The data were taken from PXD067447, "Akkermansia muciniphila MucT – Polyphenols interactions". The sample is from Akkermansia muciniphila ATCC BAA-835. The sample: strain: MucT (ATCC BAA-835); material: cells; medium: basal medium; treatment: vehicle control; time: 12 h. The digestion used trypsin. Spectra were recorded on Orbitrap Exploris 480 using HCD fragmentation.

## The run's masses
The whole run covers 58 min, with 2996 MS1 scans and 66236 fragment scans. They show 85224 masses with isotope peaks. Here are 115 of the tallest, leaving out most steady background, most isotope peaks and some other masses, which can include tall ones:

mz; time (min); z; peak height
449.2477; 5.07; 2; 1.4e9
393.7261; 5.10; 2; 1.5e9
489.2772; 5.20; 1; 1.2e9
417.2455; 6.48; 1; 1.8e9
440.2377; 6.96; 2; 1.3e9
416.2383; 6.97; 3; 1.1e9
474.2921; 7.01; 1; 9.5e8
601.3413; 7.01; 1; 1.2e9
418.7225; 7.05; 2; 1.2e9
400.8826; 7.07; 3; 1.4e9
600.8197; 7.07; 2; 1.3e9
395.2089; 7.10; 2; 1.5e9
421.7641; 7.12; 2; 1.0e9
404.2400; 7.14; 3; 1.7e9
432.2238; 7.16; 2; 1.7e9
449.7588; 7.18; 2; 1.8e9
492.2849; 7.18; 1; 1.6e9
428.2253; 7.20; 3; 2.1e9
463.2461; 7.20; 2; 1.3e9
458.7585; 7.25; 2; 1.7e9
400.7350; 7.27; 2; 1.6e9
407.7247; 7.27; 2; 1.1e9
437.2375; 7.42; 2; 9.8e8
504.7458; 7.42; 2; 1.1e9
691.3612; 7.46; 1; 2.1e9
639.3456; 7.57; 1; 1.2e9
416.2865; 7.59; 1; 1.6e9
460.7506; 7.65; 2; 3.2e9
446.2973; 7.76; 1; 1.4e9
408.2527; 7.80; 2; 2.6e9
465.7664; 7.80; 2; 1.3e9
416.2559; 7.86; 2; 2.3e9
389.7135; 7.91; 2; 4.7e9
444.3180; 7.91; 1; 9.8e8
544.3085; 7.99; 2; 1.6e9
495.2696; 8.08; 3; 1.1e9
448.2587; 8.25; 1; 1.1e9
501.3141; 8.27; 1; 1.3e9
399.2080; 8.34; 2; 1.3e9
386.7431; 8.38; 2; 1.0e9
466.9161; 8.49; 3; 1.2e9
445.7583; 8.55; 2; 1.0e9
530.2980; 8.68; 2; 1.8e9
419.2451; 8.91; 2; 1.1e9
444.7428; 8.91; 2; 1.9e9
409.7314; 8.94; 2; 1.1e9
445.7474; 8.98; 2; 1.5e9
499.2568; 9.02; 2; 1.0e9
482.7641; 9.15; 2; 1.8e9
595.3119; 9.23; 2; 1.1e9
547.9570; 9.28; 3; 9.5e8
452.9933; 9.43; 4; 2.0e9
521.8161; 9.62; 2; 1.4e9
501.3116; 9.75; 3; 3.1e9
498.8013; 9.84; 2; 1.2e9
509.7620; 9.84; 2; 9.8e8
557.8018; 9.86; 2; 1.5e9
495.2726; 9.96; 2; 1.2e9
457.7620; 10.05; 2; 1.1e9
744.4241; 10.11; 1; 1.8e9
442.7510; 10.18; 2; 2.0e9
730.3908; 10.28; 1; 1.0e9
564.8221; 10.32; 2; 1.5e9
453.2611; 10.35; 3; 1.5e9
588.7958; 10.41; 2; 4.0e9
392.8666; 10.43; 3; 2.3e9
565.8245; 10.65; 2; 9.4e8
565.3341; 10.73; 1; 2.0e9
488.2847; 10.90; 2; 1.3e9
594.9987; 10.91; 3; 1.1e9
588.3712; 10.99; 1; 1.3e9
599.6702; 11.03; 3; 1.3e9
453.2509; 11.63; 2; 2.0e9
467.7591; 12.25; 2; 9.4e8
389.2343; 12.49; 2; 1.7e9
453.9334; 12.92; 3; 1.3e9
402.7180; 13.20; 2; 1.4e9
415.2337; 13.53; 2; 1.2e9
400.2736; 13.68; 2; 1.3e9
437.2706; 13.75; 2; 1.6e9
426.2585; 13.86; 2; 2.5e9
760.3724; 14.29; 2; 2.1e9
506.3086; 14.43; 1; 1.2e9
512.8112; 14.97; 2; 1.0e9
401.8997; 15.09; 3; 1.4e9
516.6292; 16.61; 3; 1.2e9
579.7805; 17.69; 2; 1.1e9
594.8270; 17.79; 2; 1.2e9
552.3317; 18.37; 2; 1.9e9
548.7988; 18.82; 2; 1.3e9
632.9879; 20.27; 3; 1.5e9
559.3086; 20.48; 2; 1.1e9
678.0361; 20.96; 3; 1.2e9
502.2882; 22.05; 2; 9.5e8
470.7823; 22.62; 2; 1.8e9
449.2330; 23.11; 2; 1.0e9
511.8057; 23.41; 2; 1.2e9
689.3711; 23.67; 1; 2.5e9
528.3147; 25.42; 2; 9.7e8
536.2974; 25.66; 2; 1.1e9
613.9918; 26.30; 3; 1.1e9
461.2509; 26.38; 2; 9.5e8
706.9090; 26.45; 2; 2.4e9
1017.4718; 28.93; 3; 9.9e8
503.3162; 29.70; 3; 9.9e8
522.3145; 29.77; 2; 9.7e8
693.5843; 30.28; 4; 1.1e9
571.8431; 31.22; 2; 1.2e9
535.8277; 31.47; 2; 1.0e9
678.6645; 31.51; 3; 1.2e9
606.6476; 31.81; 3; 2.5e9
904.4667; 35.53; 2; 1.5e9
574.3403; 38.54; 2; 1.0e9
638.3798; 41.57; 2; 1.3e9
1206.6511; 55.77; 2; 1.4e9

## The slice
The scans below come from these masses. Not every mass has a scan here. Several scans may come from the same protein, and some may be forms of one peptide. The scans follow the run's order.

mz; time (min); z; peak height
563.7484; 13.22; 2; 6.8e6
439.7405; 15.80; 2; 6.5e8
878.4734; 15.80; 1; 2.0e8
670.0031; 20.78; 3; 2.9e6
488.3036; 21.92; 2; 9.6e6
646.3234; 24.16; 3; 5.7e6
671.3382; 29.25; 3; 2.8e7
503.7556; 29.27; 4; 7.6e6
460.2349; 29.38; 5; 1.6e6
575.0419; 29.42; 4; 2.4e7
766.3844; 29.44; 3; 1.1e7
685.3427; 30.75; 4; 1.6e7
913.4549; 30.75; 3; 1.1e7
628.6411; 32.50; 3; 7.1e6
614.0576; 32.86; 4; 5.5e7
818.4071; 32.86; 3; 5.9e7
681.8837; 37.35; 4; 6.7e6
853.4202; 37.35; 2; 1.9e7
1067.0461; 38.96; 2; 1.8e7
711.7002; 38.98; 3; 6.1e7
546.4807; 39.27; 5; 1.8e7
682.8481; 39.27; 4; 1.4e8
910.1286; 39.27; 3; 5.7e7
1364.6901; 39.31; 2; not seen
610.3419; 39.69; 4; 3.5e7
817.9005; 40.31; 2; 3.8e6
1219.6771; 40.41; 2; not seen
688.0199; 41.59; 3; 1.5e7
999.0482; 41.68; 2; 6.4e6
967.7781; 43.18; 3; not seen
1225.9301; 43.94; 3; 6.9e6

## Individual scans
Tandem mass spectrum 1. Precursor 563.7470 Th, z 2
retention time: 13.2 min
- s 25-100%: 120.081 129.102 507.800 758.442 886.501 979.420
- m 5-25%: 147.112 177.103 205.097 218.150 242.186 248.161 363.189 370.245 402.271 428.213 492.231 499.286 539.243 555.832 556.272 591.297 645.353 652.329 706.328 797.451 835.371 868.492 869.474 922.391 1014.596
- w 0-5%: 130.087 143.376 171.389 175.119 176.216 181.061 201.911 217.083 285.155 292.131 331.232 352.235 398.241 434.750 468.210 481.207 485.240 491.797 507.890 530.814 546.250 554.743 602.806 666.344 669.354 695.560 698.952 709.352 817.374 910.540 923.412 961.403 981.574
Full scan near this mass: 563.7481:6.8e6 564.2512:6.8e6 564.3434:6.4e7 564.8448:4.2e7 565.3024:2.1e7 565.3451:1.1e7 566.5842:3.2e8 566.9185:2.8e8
Fragment ions:
147.112	y1
248.161	y2
363.189	y3
492.231	y4
591.297	y5
706.328	y6
835.371	y7
922.391	y8
979.420	y9
205.097	b2
292.131	b3
129.102	y1-18
130.087	y1-17
961.403	y9-18
481.207	y9-18^2+
177.103	a2
554.743	parent-18^2+
120.081	imm. F
Candidates, best first:
1. FGSEDVEDTK - 99%
Likely co-fragmented peptide: IKQINEALAK, 2+, precursor 564.34. Ions: y2 218.150, b2 242.186, y3 331.232, b3 370.245, y4 402.271, y6 645.353, y7 758.442, b7 797.451, y8 886.501, b8 910.540, b9 981.574, y9 1014.596

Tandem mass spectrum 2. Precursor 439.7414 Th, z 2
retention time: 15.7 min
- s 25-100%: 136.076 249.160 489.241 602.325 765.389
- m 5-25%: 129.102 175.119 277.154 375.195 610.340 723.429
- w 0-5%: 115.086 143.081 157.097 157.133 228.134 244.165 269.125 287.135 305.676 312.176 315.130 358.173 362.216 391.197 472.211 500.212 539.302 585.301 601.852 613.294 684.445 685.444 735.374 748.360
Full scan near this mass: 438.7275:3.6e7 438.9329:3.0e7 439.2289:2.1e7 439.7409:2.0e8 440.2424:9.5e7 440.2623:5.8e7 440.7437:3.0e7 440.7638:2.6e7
Fragment ions:
175.119	y1
375.195	y3
489.241	y4
602.325	y5
765.389	y6
277.154	b2
287.135	y2-17
358.173	y3-17
472.211	y4-17
585.301	y5-17
748.360	y6-17
249.160	a2
228.134	internal-LN
315.130	internal-NAE
391.197	internal-YLN
136.076	imm. Y
Candidates, best first:
1. IYLNAER - 99%

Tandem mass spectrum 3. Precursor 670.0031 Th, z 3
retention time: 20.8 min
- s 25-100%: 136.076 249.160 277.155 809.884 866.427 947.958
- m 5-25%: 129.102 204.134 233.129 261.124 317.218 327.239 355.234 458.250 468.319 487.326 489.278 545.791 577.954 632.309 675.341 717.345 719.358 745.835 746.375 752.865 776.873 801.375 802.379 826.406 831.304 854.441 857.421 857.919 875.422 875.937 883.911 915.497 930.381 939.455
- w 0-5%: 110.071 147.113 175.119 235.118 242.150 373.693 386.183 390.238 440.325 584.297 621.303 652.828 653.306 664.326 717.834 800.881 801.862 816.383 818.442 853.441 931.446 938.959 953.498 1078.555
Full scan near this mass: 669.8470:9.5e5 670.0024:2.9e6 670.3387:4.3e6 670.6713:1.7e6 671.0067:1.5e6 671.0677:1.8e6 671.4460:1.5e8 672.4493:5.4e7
Fragment ions:
147.113	y1
489.278	y4
675.341	y6
746.375	y7
373.693	y7^2+
875.422	y8
652.828	y11^2+
717.345	y12^2+
752.865	y13^2+
809.884	y14^2+
866.427	y15^2+
577.954	y15^3+
947.958	y16^2+
632.309	y16^3+
277.155	b2
390.238	b3
931.446	b16^2+
129.102	y1-18
800.881	y14-18^2+
801.375	y14-17^2+
938.959	y16-18^2+
857.919	b15-18^2+
249.160	a2
664.326	parent-17^3+
136.076	imm. Y
939.455	y16-18^2+ isotope
Candidates, best first:
1. IYLNAERC(+71.04)VEAADRGEK - 70%
2. another sequence or form - 30%

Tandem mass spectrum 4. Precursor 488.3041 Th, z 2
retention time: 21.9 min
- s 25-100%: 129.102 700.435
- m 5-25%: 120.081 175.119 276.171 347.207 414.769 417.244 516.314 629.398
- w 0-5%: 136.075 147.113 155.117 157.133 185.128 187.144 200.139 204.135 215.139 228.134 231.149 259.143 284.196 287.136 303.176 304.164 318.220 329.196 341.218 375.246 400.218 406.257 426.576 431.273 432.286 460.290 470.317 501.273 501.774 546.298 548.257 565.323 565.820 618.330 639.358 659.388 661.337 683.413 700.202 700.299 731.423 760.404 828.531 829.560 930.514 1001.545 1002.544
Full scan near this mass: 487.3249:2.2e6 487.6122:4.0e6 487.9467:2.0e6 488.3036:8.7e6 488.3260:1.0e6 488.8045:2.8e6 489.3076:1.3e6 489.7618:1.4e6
Fragment ions:
175.119	y1
304.164	y2
417.244	y3
516.314	y4
629.398	y5
700.435	y6
828.531	y7
414.769	y7^2+
276.171	b2
347.207	b3
460.290	b4
287.136	y2-17
400.218	y3-17
683.413	y6-17
406.257	y7-17^2+
259.143	b2-17
329.196	b3-18
157.133	internal-AL-28
185.128	internal-AL
200.139	internal-KA
284.196	internal-ALV
120.081	imm. F
Candidates, best first:
1. FKALVLER - 99%

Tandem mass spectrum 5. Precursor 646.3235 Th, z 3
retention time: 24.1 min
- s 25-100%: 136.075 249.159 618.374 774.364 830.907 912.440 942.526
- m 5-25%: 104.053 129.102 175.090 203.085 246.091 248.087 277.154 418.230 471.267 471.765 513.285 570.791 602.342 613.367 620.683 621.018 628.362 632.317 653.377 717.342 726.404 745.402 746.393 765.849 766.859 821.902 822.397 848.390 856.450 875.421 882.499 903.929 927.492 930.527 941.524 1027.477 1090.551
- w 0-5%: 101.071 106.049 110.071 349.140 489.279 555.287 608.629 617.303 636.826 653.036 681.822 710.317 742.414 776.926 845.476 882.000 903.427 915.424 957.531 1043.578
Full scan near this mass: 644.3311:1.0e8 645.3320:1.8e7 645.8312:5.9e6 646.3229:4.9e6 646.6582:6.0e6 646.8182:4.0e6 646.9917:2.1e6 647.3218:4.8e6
Fragment ions:
489.279	y4
875.421	y8
617.303	y11^2+
681.822	y12^2+
717.342	y13^2+
774.364	y14^2+
830.907	y15^2+
912.440	y16^2+
608.629	y16^3+
277.154	b2
129.102	y1-18
471.267	y4-18
765.849	y14-17^2+
821.902	y15-18^2+
903.427	y16-18^2+
903.929	y16-17^2+
822.397	b15-18^2+
249.159	a2
136.075	imm. Y
Candidates, best first:
1. IYLNAERCVEAADRGEK - 99%
Likely co-fragmented peptide: AMYANEPEVLR, 2+, precursor 646.82. Ions: b2 203.085, y5 613.367, y6 742.414, y7 856.450, y8 927.492, y9 1090.551

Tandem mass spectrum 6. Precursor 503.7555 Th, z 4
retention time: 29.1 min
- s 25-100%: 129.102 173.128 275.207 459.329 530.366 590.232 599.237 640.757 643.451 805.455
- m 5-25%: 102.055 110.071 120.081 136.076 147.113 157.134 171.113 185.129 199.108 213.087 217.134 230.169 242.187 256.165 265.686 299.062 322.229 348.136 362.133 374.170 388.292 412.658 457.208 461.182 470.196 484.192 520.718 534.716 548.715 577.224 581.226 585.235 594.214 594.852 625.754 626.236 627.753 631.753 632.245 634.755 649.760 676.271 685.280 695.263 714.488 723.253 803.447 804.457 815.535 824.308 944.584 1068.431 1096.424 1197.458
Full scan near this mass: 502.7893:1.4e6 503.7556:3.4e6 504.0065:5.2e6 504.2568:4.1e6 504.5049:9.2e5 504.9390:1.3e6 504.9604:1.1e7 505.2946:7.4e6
Fragment ions:
147.113	y1
275.207	y2
388.292	y3
459.329	y4
230.169	y4^2+
530.366	y5
265.686	y5^2+
643.451	y6
322.229	y6^2+
714.488	y7
815.535	y8
944.584	y9
594.852	y11^2+
199.108	b2
695.263	b6
348.136	b6^2+
824.308	b7
412.658	b7^2+
461.182	b8^2+
1068.431	b9
534.716	b9^2+
1197.458	b10
599.237	b10^2+
649.760	b11^2+
685.280	b12^2+
129.102	y1-18
590.232	b10-18^2+
640.757	b11-18^2+
676.271	b12-18^2+
171.113	a2
157.134	internal-AI-28
185.129	internal-AI
213.087	internal-PD
242.187	internal-IK
256.165	internal-AIA
374.170	internal-EPF
594.214	internal-PDEDH
723.253	internal-PDEDHE
102.055	imm. E
110.071	imm. H
120.081	imm. F
Candidates, best first:
1. TPDEDHEPFETAIAAIKK - 95%

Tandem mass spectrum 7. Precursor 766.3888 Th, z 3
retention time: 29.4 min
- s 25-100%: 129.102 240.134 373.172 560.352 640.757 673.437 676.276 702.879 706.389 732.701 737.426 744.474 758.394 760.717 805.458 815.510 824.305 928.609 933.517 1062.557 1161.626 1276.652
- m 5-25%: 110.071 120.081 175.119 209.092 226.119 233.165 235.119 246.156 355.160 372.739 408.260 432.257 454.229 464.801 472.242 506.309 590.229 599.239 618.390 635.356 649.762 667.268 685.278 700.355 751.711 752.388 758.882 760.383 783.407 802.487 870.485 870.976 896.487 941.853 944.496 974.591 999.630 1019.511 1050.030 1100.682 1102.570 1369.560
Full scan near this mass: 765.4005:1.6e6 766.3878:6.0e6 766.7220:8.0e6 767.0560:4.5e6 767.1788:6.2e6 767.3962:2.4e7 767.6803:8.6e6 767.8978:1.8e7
Compared with scan 6, this peptide measures about 285.15 Da heavier. Shared peaks include that scan's b7, b10^2+, b11^2+ and b12^2+. Shifted by that mass, divided by the ion's charge: scan 6's y1 to 432.257 (y3 here), y2 to 560.352 (y4 here), y3 to 673.437 (y5 here), y4 to 744.474 (y6 here), y4^2+ to 372.739 (y6^2+ here).
Fragment ions:
175.119	y1
432.257	y3
560.352	y4
673.437	y5
744.474	y6
372.739	y6^2+
815.510	y7
408.260	y7^2+
464.801	y8^2+
999.630	y9
1100.682	y10
737.426	y13^2+
870.485	y15^2+
1050.030	y18^2+
700.355	y18^3+
732.701	y19^3+
824.305	b7
599.239	b10^2+
649.762	b11^2+
1369.560	b12
685.278	b12^2+
590.229	b10-18^2+
640.757	b11-18^2+
676.276	b12-18^2+
760.383	parent-18^3+
760.717	parent-17^3+
110.071	imm. H
120.081	imm. F
Candidates, best first:
1. TPDEDHEPFETAIAAIKKER - 99%

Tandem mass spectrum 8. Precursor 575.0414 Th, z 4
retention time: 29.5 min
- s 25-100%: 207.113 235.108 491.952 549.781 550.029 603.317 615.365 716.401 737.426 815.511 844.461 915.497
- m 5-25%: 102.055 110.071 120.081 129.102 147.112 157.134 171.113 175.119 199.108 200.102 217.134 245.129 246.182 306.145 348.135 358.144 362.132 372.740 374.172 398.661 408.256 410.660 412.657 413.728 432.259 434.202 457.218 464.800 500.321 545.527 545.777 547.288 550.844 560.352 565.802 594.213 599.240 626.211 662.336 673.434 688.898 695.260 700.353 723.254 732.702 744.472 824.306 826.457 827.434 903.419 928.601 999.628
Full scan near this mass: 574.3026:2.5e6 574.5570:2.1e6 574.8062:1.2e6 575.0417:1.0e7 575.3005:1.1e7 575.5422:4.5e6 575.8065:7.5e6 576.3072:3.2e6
The same neutral mass as scan 7, at another charge and at about the same time. Recurring here: scan 7's y6^2+, y7, y7^2+, y8^2+, y9, y13^2+, y18^3+ and y19^3+.
Fragment ions:
175.119	y1
432.259	y3
560.352	y4
673.434	y5
744.472	y6
372.740	y6^2+
815.511	y7
408.256	y7^2+
928.601	y8
464.800	y8^2+
999.628	y9
500.321	y9^2+
550.844	y10^2+
615.365	y11^2+
688.898	y12^2+
737.426	y13^2+
491.952	y13^3+
700.353	y18^3+
732.702	y19^3+
549.781	y19^4+
199.108	b2
695.260	b6
348.135	b6^2+
824.306	b7
412.657	b7^2+
599.240	b10^2+
171.113	a2
374.172	internal-EPF
594.213	internal-PDEDH
723.254	internal-PDEDHE
102.055	imm. E
110.071	imm. H
120.081	imm. F
550.029	y19^4+ isotope
Candidates, best first:
1. TPDEDHEPFETAIAAIKKER - 99%
Likely co-fragmented peptide: SFAQLPMEVK, 2+, precursor 575.30. Ions: y1 147.112, b2 235.108, y2 246.182, b3 306.145, b4 434.202, b5 547.288, y5 603.317, y6 716.401, y7 844.461, y8 915.497

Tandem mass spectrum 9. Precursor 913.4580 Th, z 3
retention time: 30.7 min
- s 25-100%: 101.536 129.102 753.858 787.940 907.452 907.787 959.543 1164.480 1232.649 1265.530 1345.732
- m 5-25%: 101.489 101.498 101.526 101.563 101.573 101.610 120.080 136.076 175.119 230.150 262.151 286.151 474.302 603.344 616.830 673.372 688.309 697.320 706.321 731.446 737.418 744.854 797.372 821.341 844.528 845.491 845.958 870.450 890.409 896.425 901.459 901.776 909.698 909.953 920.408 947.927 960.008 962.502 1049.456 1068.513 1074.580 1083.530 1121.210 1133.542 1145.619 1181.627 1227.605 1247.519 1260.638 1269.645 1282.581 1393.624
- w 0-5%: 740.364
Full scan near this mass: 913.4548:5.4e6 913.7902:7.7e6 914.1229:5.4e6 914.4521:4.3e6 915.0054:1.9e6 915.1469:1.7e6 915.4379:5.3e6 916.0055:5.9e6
Fragment ions:
175.119	y1
262.151	y2
474.302	y4
603.344	y5
731.446	y6
844.528	y7
959.543	y8
1074.580	y9
1145.619	y10
1232.649	y11
616.830	y11^2+
1345.732	y12
673.372	y12^2+
737.418	y13^2+
787.940	y14^2+
286.151	b2
706.321	b6
821.341	b7
920.408	b8
1049.456	b9
1164.480	b10
1265.530	b11
1393.624	b12
697.320	b12^2+
753.858	b13^2+
797.372	b14^2+
890.409	b16^2+
947.927	b17^2+
1068.513	b19^2+
901.459	y16-17^2+
688.309	b6-18
1247.519	b11-18
744.854	b13-18^2+
907.452	parent-18^3+
907.787	parent-17^3+
230.150	internal-TK
120.080	imm. F
Candidates, best first:
1. ERFGSEDVEDTKLSADDLKELVSR - 99%

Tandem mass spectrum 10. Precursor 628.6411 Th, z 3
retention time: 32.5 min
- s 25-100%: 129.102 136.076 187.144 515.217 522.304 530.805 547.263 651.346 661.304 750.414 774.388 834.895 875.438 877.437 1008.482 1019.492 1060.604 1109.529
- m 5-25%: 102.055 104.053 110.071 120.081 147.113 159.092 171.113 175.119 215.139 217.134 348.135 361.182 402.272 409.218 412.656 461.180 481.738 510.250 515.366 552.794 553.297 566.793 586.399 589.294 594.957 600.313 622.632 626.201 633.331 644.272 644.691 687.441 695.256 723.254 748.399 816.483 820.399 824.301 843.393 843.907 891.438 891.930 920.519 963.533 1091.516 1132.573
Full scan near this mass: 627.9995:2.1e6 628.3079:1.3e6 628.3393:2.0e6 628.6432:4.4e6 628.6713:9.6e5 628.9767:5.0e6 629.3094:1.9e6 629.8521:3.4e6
Relative to scan 6, this peptide measures about 128.09 Da lighter. Shared peaks include that scan's b6, b6^2+, b7, b7^2+, b8^2+ and y1. Moved by the same mass, divided by the ion's charge: scan 6's y5 to 402.272 (y4 here), y7 to 586.399 (y6 here), y8 to 687.441 (y7 here), y9 to 816.483 (y8 here), y11^2+ to 530.805 (y10^2+ here).
Fragment ions:
147.113	y1
402.272	y4
586.399	y6
687.441	y7
816.483	y8
1060.604	y10
530.805	y10^2+
843.393	y15^2+
891.930	y16^2+
594.957	y16^3+
695.256	b6
348.135	b6^2+
824.301	b7
412.656	b7^2+
461.180	b8^2+
129.102	y1-18
834.895	y15-17^2+
171.113	a2
622.632	parent-18^3+
723.254	internal-PDEDHE
102.055	imm. E
110.071	imm. H
120.081	imm. F
Candidates, best first:
1. TPDEDHEPFETAIAAIK - 99%
Likely co-fragmented peptide: TLFRETEMTINWGER, 3+, precursor 628.31. Ions: y1 175.119, b2 215.139, y3 361.182, y4 547.263, y5 661.304, b6 748.399, y6 774.388, y7 875.438, b7 877.437, b8 1008.482, b9 1109.529

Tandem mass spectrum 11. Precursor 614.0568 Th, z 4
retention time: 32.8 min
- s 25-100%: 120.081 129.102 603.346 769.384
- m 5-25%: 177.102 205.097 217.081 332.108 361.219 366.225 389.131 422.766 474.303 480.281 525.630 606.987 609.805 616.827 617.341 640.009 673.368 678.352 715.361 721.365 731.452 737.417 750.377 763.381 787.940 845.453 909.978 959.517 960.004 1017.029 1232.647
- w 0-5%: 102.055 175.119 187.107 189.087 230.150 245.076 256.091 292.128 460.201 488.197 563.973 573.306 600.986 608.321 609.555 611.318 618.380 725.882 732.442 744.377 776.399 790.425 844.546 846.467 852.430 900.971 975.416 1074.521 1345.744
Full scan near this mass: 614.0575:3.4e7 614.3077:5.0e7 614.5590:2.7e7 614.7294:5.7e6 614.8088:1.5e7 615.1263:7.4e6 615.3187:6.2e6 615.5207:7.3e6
Against scan 9, this peptide measures about 285.15 Da lighter. Recurring here: scan 9's y4, y5, y11, y11^2+, y12, y12^2+, y13^2+ and y14^2+.
Fragment ions:
175.119	y1
361.219	y3
474.303	y4
603.346	y5
366.225	y6^2+
422.766	y7^2+
480.281	y8^2+
573.306	y10^2+
1232.647	y11
616.827	y11^2+
1345.744	y12
673.368	y12^2+
737.417	y13^2+
787.940	y14^2+
525.630	y14^3+
845.453	y15^2+
563.973	y15^3+
909.978	y16^2+
606.987	y16^3+
959.517	y17^2+
640.009	y17^3+
1017.029	y18^2+
678.352	y18^3+
721.365	y19^3+
750.377	y20^3+
769.384	y21^3+
205.097	b2
292.128	b3
608.321	y11-17^2+
900.971	y16-18^2+
177.102	a2
609.555	parent-18^4+
609.805	parent-17^4+
187.107	internal-VS
189.087	internal-SE-28
217.081	internal-SE
230.150	internal-TK
245.076	internal-ED
332.108	internal-SED
389.131	internal-GSED
102.055	imm. E
120.081	imm. F
Candidates, best first:
1. FGSEDVEDTKLSADDLKELVSR - 99%

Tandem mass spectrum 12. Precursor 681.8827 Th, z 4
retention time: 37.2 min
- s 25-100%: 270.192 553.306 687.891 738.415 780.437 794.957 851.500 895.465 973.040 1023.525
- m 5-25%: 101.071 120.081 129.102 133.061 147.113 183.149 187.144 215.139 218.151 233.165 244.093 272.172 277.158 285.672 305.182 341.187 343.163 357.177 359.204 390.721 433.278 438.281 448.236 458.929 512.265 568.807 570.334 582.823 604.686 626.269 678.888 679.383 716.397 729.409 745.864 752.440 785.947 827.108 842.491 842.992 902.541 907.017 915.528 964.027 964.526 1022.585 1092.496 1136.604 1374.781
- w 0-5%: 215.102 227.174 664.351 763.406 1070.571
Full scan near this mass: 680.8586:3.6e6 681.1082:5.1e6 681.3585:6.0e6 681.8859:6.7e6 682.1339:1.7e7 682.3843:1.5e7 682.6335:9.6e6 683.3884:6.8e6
Fragment ions:
147.113	y1
218.151	y2
305.182	y3
433.278	y4
902.541	y8
582.823	y10^2+
1374.781	y12
687.891	y12^2+
458.929	y12^3+
738.415	y13^2+
794.957	y14^2+
851.500	y15^2+
915.528	y16^2+
973.040	y17^2+
1022.585	y18^2+
270.192	b2
438.281	b4
553.306	b5
277.158	b5^2+
341.187	b6^2+
780.437	b7
390.721	b7^2+
895.465	b8
448.236	b8^2+
1023.525	b9
512.265	b9^2+
1136.604	b10
568.807	b10^2+
129.102	y1-18
729.409	y7-17
678.888	y12-18^2+
679.383	y12-17^2+
785.947	y14-18^2+
842.491	y15-18^2+
842.992	y15-17^2+
907.017	y16-17^2+
964.027	y17-18^2+
964.526	y17-17^2+
763.406	b7-17
752.440	a7
187.144	internal-LT-28
215.102	internal-VD
215.139	internal-LT
227.174	internal-LL
244.093	internal-DQ
343.163	internal-DQV
357.177	internal-DQL
101.071	imm. Q
120.081	imm. F
Candidates, best first:
1. RIPADQVDQLLTPIFDREAIKSAK - 99%

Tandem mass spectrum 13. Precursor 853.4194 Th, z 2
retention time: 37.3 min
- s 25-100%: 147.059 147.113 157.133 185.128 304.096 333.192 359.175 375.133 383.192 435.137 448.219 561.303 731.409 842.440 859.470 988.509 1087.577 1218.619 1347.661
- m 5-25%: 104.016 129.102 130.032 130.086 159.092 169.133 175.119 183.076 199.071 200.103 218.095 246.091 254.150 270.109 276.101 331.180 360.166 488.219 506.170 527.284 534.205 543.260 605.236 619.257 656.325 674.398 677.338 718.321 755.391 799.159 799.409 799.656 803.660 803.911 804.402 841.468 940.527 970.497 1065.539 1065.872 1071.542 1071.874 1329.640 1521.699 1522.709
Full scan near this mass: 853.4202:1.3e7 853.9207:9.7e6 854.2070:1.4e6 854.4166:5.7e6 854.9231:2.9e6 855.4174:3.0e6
Fragment ions:
147.113	y1
333.192	y2
448.219	y3
561.303	y4
731.409	y6
859.470	y7
988.509	y8
1087.577	y9
1218.619	y10
1347.661	y11
1521.699	y12
185.128	b2
359.175	b3
488.219	b4
619.257	b5
718.321	b6
129.102	y1-18
130.086	y1-17
842.440	y7-17
970.497	y8-18
1329.640	y11-18
157.133	a2
331.180	a3
218.095	internal-AC(+71.04)-28
246.091	internal-AC(+71.04)
276.101	internal-C(+71.04)E-28
304.096	internal-C(+71.04)E
375.133	internal-AC(+71.04)E
435.137	internal-C(+71.04)EM
506.170	internal-AC(+71.04)EM
534.205	internal-C(+71.04)EMV
159.092	imm. W
1522.709	y12 isotope
Candidates, best first:
1. IAC(+71.04)EMVEQGLIDWK - 90%

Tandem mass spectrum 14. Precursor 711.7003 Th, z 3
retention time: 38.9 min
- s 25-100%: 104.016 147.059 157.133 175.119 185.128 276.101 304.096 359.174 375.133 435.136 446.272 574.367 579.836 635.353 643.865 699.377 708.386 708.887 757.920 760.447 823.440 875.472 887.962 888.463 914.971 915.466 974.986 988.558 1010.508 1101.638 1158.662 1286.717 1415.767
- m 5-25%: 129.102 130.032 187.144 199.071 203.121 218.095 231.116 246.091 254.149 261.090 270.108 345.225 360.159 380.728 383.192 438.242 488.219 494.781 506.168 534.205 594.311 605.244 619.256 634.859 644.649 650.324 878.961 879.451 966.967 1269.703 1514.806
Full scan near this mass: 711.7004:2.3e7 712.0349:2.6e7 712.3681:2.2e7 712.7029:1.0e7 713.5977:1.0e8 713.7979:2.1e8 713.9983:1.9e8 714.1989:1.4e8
Compared with scan 13, the neutral mass is about 427.25 Da heavier. Shared peaks include scan 13's b2, b3, b4 and b5. Moved by the same mass: scan 13's y1 to 574.367 (y5 here), y2 to 760.447 (y6 here), y3 to 875.472 (y7 here), y4 to 988.558 (y8 here), y6 to 1158.662 (y10 here).
Fragment ions:
175.119	y1
345.225	y3
446.272	y4
574.367	y5
760.447	y6
380.728	y6^2+
875.472	y7
438.242	y7^2+
988.558	y8
494.781	y8^2+
1101.638	y9
1158.662	y10
579.836	y10^2+
1286.717	y11
643.865	y11^2+
1415.767	y12
708.386	y12^2+
757.920	y13^2+
823.440	y14^2+
887.962	y15^2+
974.986	y16^2+
650.324	y16^3+
1010.508	y17^2+
185.128	b2
359.174	b3
488.219	b4
619.256	b5
1269.703	y11-17
634.859	y11-18^2+
635.353	y11-17^2+
699.377	y12-18^2+
878.961	y15-18^2+
879.451	y15-17^2+
157.133	a2
203.121	internal-MV-28
218.095	internal-AC(+71.04)-28
231.116	internal-MV
246.091	internal-AC(+71.04)
261.090	internal-EM
276.101	internal-C(+71.04)E-28
304.096	internal-C(+71.04)E
360.159	internal-EMV
375.133	internal-AC(+71.04)E
435.136	internal-C(+71.04)EM
534.205	internal-C(+71.04)EMV
708.887	y12^2+ isotope
888.463	y15^2+ isotope
Candidates, best first:
1. IAC(+71.04)EMVEQGLIDWKTAVR - 90%

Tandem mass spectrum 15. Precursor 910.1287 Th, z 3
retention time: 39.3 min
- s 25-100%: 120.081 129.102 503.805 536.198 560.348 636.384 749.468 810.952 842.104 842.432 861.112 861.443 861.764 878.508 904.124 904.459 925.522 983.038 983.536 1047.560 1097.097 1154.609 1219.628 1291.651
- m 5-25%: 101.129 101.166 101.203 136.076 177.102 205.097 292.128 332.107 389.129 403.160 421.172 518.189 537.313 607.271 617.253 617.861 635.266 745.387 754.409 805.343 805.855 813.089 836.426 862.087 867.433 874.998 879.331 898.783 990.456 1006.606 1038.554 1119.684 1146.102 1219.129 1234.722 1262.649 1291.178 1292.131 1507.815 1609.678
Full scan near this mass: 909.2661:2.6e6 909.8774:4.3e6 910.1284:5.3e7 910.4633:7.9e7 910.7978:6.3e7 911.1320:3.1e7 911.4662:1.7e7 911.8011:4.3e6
Against scan 11, the neutral mass is about 275.17 Da heavier. Recurring here: scan 11's b2 and b3. Shifted by that mass, divided by the ion's charge: scan 11's y3 to 636.384 (y5 here), y4 to 749.468 (y6 here), y5 to 878.508 (y7 here), y6^2+ to 503.805 (y8^2+ here), y7^2+ to 560.348 (y9^2+ here).
Fragment ions:
537.313	y4
636.384	y5
749.468	y6
878.508	y7
1006.606	y8
503.805	y8^2+
1119.684	y9
560.348	y9^2+
1234.722	y10
617.861	y10^2+
1507.815	y13
754.409	y13^2+
810.952	y14^2+
874.998	y15^2+
925.522	y16^2+
983.038	y17^2+
1047.560	y18^2+
1097.097	y19^2+
1154.609	y20^2+
1219.129	y21^2+
813.089	y21^3+
1262.649	y22^2+
205.097	b2
292.128	b3
421.172	b4
536.198	b5
635.266	b6
879.331	b8
1609.678	b15
805.343	b15^2+
990.456	b18^2+
1291.651	b23^2+
129.102	y1-18
1038.554	y18-18^2+
1146.102	y20-17^2+
403.160	b4-18
518.189	b5-18
617.253	b6-18
177.102	a2
607.271	a6
904.124	parent-18^3+
904.459	parent-17^3+
332.107	internal-SED
389.129	internal-GSED
120.081	imm. F
983.536	y17^2+ isotope
1219.628	y21^2+ isotope
Candidates, best first:
1. FGSEDVEDTKLSADDLKELVSRFK - 99%

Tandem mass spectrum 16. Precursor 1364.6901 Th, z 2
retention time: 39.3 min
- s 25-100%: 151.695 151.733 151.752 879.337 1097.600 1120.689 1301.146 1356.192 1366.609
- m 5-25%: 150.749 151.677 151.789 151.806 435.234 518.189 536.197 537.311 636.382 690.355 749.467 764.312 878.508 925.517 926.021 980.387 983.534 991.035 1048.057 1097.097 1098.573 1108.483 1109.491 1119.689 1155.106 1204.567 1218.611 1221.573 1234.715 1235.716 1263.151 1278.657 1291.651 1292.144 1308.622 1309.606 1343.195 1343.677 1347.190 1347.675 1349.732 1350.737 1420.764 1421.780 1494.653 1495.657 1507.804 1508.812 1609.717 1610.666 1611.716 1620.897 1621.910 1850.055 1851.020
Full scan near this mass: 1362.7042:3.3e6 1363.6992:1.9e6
Same neutral mass as scan 15, in a different charge state and at about the same time. The peaks in common include scan 15's y5, y6, y7, y9, y10, y13, y16^2+ and y19^2+.
Fragment ions:
537.311	y4
636.382	y5
749.467	y6
878.508	y7
1119.689	y9
1234.715	y10
1349.732	y11
1420.764	y12
1507.804	y13
1620.897	y14
1850.055	y16
925.517	y16^2+
1097.097	y19^2+
536.197	b5
764.312	b7
879.337	b8
980.387	b9
1108.483	b10
1221.573	b11
1494.653	b14
1609.717	b15
1291.651	b23^2+
518.189	b5-18
1356.192	parent-17^2+
1109.491	b10 isotope
1235.716	y10 isotope
1292.144	b23^2+ isotope
1495.657	b14 isotope
1508.812	y13 isotope
1621.910	y14 isotope
Candidates, best first:
1. FGSEDVEDTKLSADDLKELVSRFK - 99%

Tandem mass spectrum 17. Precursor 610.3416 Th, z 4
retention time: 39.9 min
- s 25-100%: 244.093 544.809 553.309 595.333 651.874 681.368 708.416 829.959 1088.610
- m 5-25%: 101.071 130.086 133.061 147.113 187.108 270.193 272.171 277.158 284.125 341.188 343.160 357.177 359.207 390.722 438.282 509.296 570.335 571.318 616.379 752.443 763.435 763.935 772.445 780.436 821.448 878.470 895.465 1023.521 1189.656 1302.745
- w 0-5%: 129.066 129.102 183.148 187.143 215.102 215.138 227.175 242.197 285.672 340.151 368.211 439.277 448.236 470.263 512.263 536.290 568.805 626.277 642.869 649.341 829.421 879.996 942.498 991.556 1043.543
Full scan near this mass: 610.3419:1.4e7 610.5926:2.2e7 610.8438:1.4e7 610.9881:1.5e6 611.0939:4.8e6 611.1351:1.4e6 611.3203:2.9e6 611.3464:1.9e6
Against scan 12, the neutral mass is about 286.16 Da lighter. Shared peaks include that scan's b7, b7^2+, b8, b8^2+, b9, b9^2+, b10^2+ and y1. Shifted by that mass, divided by the ion's charge: that scan's y8 to 616.379 (y5 here), y12 to 1088.610 (y9 here), y12^2+ to 544.809 (y9^2+ here), y13^2+ to 595.333 (y10^2+ here), y14^2+ to 651.874 (y11^2+ here).
Fragment ions:
147.113	y1
616.379	y5
878.470	y7
991.556	y8
1088.610	y9
544.809	y9^2+
1189.656	y10
595.333	y10^2+
1302.745	y11
651.874	y11^2+
708.416	y12^2+
772.445	y13^2+
829.959	y14^2+
571.318	y20^4+
270.193	b2
438.282	b4
553.309	b5
277.158	b5^2+
681.368	b6
341.188	b6^2+
780.436	b7
390.722	b7^2+
895.465	b8
448.236	b8^2+
1023.521	b9
512.263	b9^2+
568.805	b10^2+
129.102	y1-18
130.086	y1-17
642.869	y11-18^2+
763.435	y13-18^2+
763.935	y13-17^2+
821.448	y14-17^2+
242.197	a2
752.443	a7
187.108	internal-VD-28
187.143	internal-LT-28
215.102	internal-VD
215.138	internal-LT
227.175	internal-LL
244.093	internal-DQ
284.125	internal-PAD
343.160	internal-DQV
357.177	internal-DQL
470.263	internal-DQLL
626.277	internal-PADQVD
101.071	imm. Q
Candidates, best first:
1. RIPADQVDQLLTPIFDREAIK - 99%

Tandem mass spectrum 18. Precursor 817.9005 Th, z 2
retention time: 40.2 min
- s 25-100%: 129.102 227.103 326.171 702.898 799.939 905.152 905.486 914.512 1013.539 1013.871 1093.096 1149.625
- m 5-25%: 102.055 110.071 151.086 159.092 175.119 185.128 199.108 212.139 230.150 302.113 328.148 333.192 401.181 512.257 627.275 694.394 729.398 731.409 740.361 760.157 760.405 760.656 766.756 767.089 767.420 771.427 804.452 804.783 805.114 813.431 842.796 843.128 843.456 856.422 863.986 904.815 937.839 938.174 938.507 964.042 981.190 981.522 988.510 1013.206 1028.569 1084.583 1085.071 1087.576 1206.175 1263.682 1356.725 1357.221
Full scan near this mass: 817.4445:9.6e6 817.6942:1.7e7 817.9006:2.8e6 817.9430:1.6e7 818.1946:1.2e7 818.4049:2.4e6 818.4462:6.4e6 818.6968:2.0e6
Against scan 13, the neutral mass is about 71.04 Da lighter. Shared peaks include scan 13's b2, y2, y6, y8 and y9.
Fragment ions:
333.192	y2
731.409	y6
988.510	y8
1087.576	y9
185.128	b2
129.102	y1-18
102.055	imm. E
159.092	imm. W
Candidates, best first:
1. IACEMVEQGLIDWK - 90%

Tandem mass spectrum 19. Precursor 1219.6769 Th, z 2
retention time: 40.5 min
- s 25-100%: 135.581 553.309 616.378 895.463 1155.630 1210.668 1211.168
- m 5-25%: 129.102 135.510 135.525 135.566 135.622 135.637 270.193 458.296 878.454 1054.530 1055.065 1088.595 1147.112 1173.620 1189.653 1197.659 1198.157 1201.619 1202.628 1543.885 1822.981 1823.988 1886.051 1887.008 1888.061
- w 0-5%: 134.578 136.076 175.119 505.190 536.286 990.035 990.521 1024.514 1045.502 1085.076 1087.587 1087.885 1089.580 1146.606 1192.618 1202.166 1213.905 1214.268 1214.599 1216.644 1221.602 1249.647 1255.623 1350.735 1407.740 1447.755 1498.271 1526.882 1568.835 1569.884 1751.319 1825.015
Same neutral mass as scan 17, in a different charge state. The peaks in common include that scan's b2, b5, b8, y5, y9 and y10.
Fragment ions:
616.378	y5
1088.595	y9
1189.653	y10
1543.885	y13
1886.051	y16
1085.076	y19^2+
270.193	b2
553.309	b5
895.463	b8
1350.735	b12
1822.981	b16
990.035	b17^2+
1146.606	b20^2+
129.102	y1-18
1526.882	y13-17
536.286	b5-17
878.454	b8-17
1210.668	parent-18^2+
1211.168	parent-17^2+
1823.988	b16 isotope
Candidates, best first:
1. RIPADQVDQLLTPIFDREAIK - 90%

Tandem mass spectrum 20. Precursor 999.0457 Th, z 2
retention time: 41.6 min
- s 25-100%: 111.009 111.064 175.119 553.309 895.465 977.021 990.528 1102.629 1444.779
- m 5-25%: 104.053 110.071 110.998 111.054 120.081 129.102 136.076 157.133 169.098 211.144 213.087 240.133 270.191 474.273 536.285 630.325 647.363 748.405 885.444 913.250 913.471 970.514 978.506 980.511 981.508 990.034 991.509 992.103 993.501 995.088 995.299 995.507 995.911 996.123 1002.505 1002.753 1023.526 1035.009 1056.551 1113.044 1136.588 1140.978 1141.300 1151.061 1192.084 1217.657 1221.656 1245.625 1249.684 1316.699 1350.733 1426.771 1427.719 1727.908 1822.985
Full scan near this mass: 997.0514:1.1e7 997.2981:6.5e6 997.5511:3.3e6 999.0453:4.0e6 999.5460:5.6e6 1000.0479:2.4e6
Relative to scan 17, the neutral mass is about 441.26 Da lighter. The peaks in common include that scan's b2, b5, b8 and b9. Moved by the same mass: scan 17's y5 to 175.119 (y1 here), y9 to 647.363 (y5 here), y10 to 748.405 (y6 here).
Fragment ions:
175.119	y1
647.363	y5
748.405	y6
1102.629	y9
1217.657	y10
1316.699	y11
1444.779	y12
1727.908	y15
270.191	b2
553.309	b5
895.465	b8
1023.526	b9
1136.588	b10
1249.684	b11
1350.733	b12
1822.985	b16
630.325	y5-17
1426.771	y12-18
536.285	b5-17
990.034	parent-18^2+
990.528	parent-17^2+
169.098	internal-PA
211.144	internal-IP
120.081	imm. F
Candidates, best first:
1. RIPADQVDQLLTPIFDR - 99%

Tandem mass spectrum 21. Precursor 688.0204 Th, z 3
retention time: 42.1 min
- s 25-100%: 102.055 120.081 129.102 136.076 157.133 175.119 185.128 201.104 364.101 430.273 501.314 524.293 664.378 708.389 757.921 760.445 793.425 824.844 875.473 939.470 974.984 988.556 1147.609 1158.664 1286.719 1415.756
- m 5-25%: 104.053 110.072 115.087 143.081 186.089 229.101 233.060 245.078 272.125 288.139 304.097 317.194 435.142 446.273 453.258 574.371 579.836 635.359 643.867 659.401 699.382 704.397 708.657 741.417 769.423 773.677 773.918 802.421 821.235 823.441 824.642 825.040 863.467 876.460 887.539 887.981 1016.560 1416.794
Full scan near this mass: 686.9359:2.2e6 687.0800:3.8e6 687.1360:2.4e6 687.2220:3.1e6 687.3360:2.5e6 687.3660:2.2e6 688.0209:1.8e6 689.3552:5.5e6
Compared with scan 14, this peptide measures about 71.04 Da lighter. Shared peaks include that scan's y10, y10^2+, y11, y11^2+, y12, y12^2+, y13^2+ and y14^2+. Moved by the same mass, divided by the ion's charge: that scan's b3 to 288.139, y16^2+ to 939.470, y17^2+ to 974.984.
Fragment ions:
175.119	y1
446.273	y4
574.371	y5
760.445	y6
875.473	y7
988.556	y8
1158.664	y10
579.836	y10^2+
1286.719	y11
643.867	y11^2+
1415.756	y12
708.389	y12^2+
757.921	y13^2+
823.441	y14^2+
939.470	y16^2+
974.984	y17^2+
185.128	b2
288.139	b3
635.359	y11-17^2+
699.382	y12-18^2+
157.133	a2
186.089	internal-QG
233.060	internal-CE
304.097	internal-ACE
364.101	internal-CEM
102.055	imm. E
104.053	imm. M
Candidates, best first:
1. IACEMVEQGLIDWKTAVR - 99%
Likely co-fragmented peptide: AAEVQNNQDNHHHLPLFESIDEVEYAIAAR, 5+, precursor 686.94. Ions: b2 143.081, b3 272.125, y3 317.194, y5 501.314, y6 664.378, y7 793.425

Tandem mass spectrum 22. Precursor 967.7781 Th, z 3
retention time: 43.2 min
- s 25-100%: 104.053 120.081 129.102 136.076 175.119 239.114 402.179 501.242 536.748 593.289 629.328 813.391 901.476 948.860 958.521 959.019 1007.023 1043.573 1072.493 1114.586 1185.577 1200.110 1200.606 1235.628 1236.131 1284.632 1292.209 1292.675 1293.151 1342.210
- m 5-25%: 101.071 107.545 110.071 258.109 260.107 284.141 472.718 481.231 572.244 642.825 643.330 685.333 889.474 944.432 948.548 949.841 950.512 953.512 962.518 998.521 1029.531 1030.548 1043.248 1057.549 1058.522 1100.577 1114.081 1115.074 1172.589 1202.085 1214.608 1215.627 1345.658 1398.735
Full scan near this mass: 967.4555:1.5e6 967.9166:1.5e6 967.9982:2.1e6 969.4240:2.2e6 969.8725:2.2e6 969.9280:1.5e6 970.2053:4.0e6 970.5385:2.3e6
Fragment ions:
175.119	y1
901.476	y9
1029.531	y10
1100.577	y11
1214.608	y12
1345.658	y13
101.071	imm. Q
104.053	imm. M
120.081	imm. F
136.076	imm. Y
Candidates, best first:
1. NPASGENEFYGEFLMNAQGEDVVAGVR at M+1 - 55%
2. another sequence or form - 45%

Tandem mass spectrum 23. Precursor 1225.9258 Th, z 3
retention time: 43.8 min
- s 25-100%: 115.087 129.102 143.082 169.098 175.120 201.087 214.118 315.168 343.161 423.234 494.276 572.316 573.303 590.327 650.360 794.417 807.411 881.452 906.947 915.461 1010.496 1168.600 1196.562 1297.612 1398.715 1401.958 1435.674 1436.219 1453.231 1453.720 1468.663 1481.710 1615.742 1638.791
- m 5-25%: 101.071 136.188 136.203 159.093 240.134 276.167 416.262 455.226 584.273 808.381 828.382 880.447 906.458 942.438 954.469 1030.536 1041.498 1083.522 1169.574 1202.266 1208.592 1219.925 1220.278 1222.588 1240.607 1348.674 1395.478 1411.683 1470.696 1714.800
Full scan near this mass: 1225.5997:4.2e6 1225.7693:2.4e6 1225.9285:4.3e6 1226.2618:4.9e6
Fragment ions:
175.120	y1
276.167	y2
423.234	y3
494.276	y4
650.360	y6
794.417	y8
881.452	y9
1010.496	y10
1196.562	y12
1297.612	y13
1468.663	y15
1615.742	y16
808.381	y16^2+
1714.800	y17
590.327	b5
915.461	b17^2+
1030.536	b19^2+
240.134	b2-17
572.316	b5-18
573.303	b5-17
807.411	b15-17^2+
906.458	b17-18^2+
906.947	b17-17^2+
101.071	a1
1219.925	parent-17^3+
214.118	internal-VN
315.168	internal-SGVA
159.093	imm. W
Candidates, best first:
1. QKYGIPSEWGTAVNVQAMVFGNTGEESGSGVAFTR at M+1 - 85%
2. another sequence or form - 15%

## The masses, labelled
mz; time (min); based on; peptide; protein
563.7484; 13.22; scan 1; FGSEDVEDTK; Pyruvate, phosphate dikinase (B2UNS1)
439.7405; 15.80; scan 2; IYLNAER; Pyruvate, phosphate dikinase (B2UNS1)
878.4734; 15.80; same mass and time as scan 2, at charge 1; IYLNAER; Pyruvate, phosphate dikinase (B2UNS1)
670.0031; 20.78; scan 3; IYLNAERC(+71.04)VEAADRGEK (uncertain); Pyruvate, phosphate dikinase (B2UNS1), if the peptide is right
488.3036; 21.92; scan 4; FKALVLER; Pyruvate, phosphate dikinase (B2UNS1)
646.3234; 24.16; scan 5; IYLNAERCVEAADRGEK; Pyruvate, phosphate dikinase (B2UNS1)
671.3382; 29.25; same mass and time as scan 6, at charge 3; TPDEDHEPFETAIAAIKK; Pyruvate, phosphate dikinase (B2UNS1)
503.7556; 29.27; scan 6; TPDEDHEPFETAIAAIKK; Pyruvate, phosphate dikinase (B2UNS1)
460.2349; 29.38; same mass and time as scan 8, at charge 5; TPDEDHEPFETAIAAIKKER; Pyruvate, phosphate dikinase (B2UNS1)
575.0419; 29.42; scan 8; TPDEDHEPFETAIAAIKKER; Pyruvate, phosphate dikinase (B2UNS1)
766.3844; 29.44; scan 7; TPDEDHEPFETAIAAIKKER; Pyruvate, phosphate dikinase (B2UNS1)
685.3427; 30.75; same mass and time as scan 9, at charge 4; ERFGSEDVEDTKLSADDLKELVSR; Pyruvate, phosphate dikinase (B2UNS1)
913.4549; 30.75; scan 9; ERFGSEDVEDTKLSADDLKELVSR; Pyruvate, phosphate dikinase (B2UNS1)
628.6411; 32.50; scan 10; TPDEDHEPFETAIAAIK; Pyruvate, phosphate dikinase (B2UNS1)
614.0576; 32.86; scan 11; FGSEDVEDTKLSADDLKELVSR; Pyruvate, phosphate dikinase (B2UNS1)
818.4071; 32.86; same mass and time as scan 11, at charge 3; FGSEDVEDTKLSADDLKELVSR; Pyruvate, phosphate dikinase (B2UNS1)
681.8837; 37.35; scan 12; RIPADQVDQLLTPIFDREAIKSAK; Pyruvate, phosphate dikinase (B2UNS1)
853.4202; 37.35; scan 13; IAC(+71.04)EMVEQGLIDWK; Pyruvate, phosphate dikinase (B2UNS1)
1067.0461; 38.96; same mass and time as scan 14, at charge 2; IAC(+71.04)EMVEQGLIDWKTAVR; Pyruvate, phosphate dikinase (B2UNS1)
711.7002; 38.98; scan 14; IAC(+71.04)EMVEQGLIDWKTAVR; Pyruvate, phosphate dikinase (B2UNS1)
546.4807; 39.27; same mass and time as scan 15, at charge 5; FGSEDVEDTKLSADDLKELVSRFK; Pyruvate, phosphate dikinase (B2UNS1)
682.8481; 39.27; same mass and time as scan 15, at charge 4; FGSEDVEDTKLSADDLKELVSRFK; Pyruvate, phosphate dikinase (B2UNS1)
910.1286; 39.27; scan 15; FGSEDVEDTKLSADDLKELVSRFK; Pyruvate, phosphate dikinase (B2UNS1)
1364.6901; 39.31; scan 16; FGSEDVEDTKLSADDLKELVSRFK; Pyruvate, phosphate dikinase (B2UNS1)
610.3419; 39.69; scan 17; RIPADQVDQLLTPIFDREAIK; Pyruvate, phosphate dikinase (B2UNS1)
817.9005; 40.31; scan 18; IACEMVEQGLIDWK; Pyruvate, phosphate dikinase (B2UNS1)
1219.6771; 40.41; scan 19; RIPADQVDQLLTPIFDREAIK; Pyruvate, phosphate dikinase (B2UNS1)
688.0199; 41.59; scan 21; IACEMVEQGLIDWKTAVR; Pyruvate, phosphate dikinase (B2UNS1)
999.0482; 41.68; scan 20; RIPADQVDQLLTPIFDR; Pyruvate, phosphate dikinase (B2UNS1)
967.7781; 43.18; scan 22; NPASGENEFYGEFLMNAQGEDVVAGVR at M+1 (uncertain); Pyruvate, phosphate dikinase (B2UNS1), if the peptide is right
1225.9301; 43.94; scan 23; QKYGIPSEWGTAVNVQAMVFGNTGEESGSGVAFTR at M+1; Pyruvate, phosphate dikinase (B2UNS1)

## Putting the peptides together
- Scans 1, 2, 4, 5, 6, 7, 8, 9, 10, 11, 12, 13, 14, 15, 16, 17, 18, 19, 20, 21 and 23: 16 peptides of Pyruvate, phosphate dikinase (Amuc_1974, B2UNS1). These scans cover residues 166-215, 249-283, 373-414 and 431-447 of its 914 residues. Scans 3 and 22 may belong here too.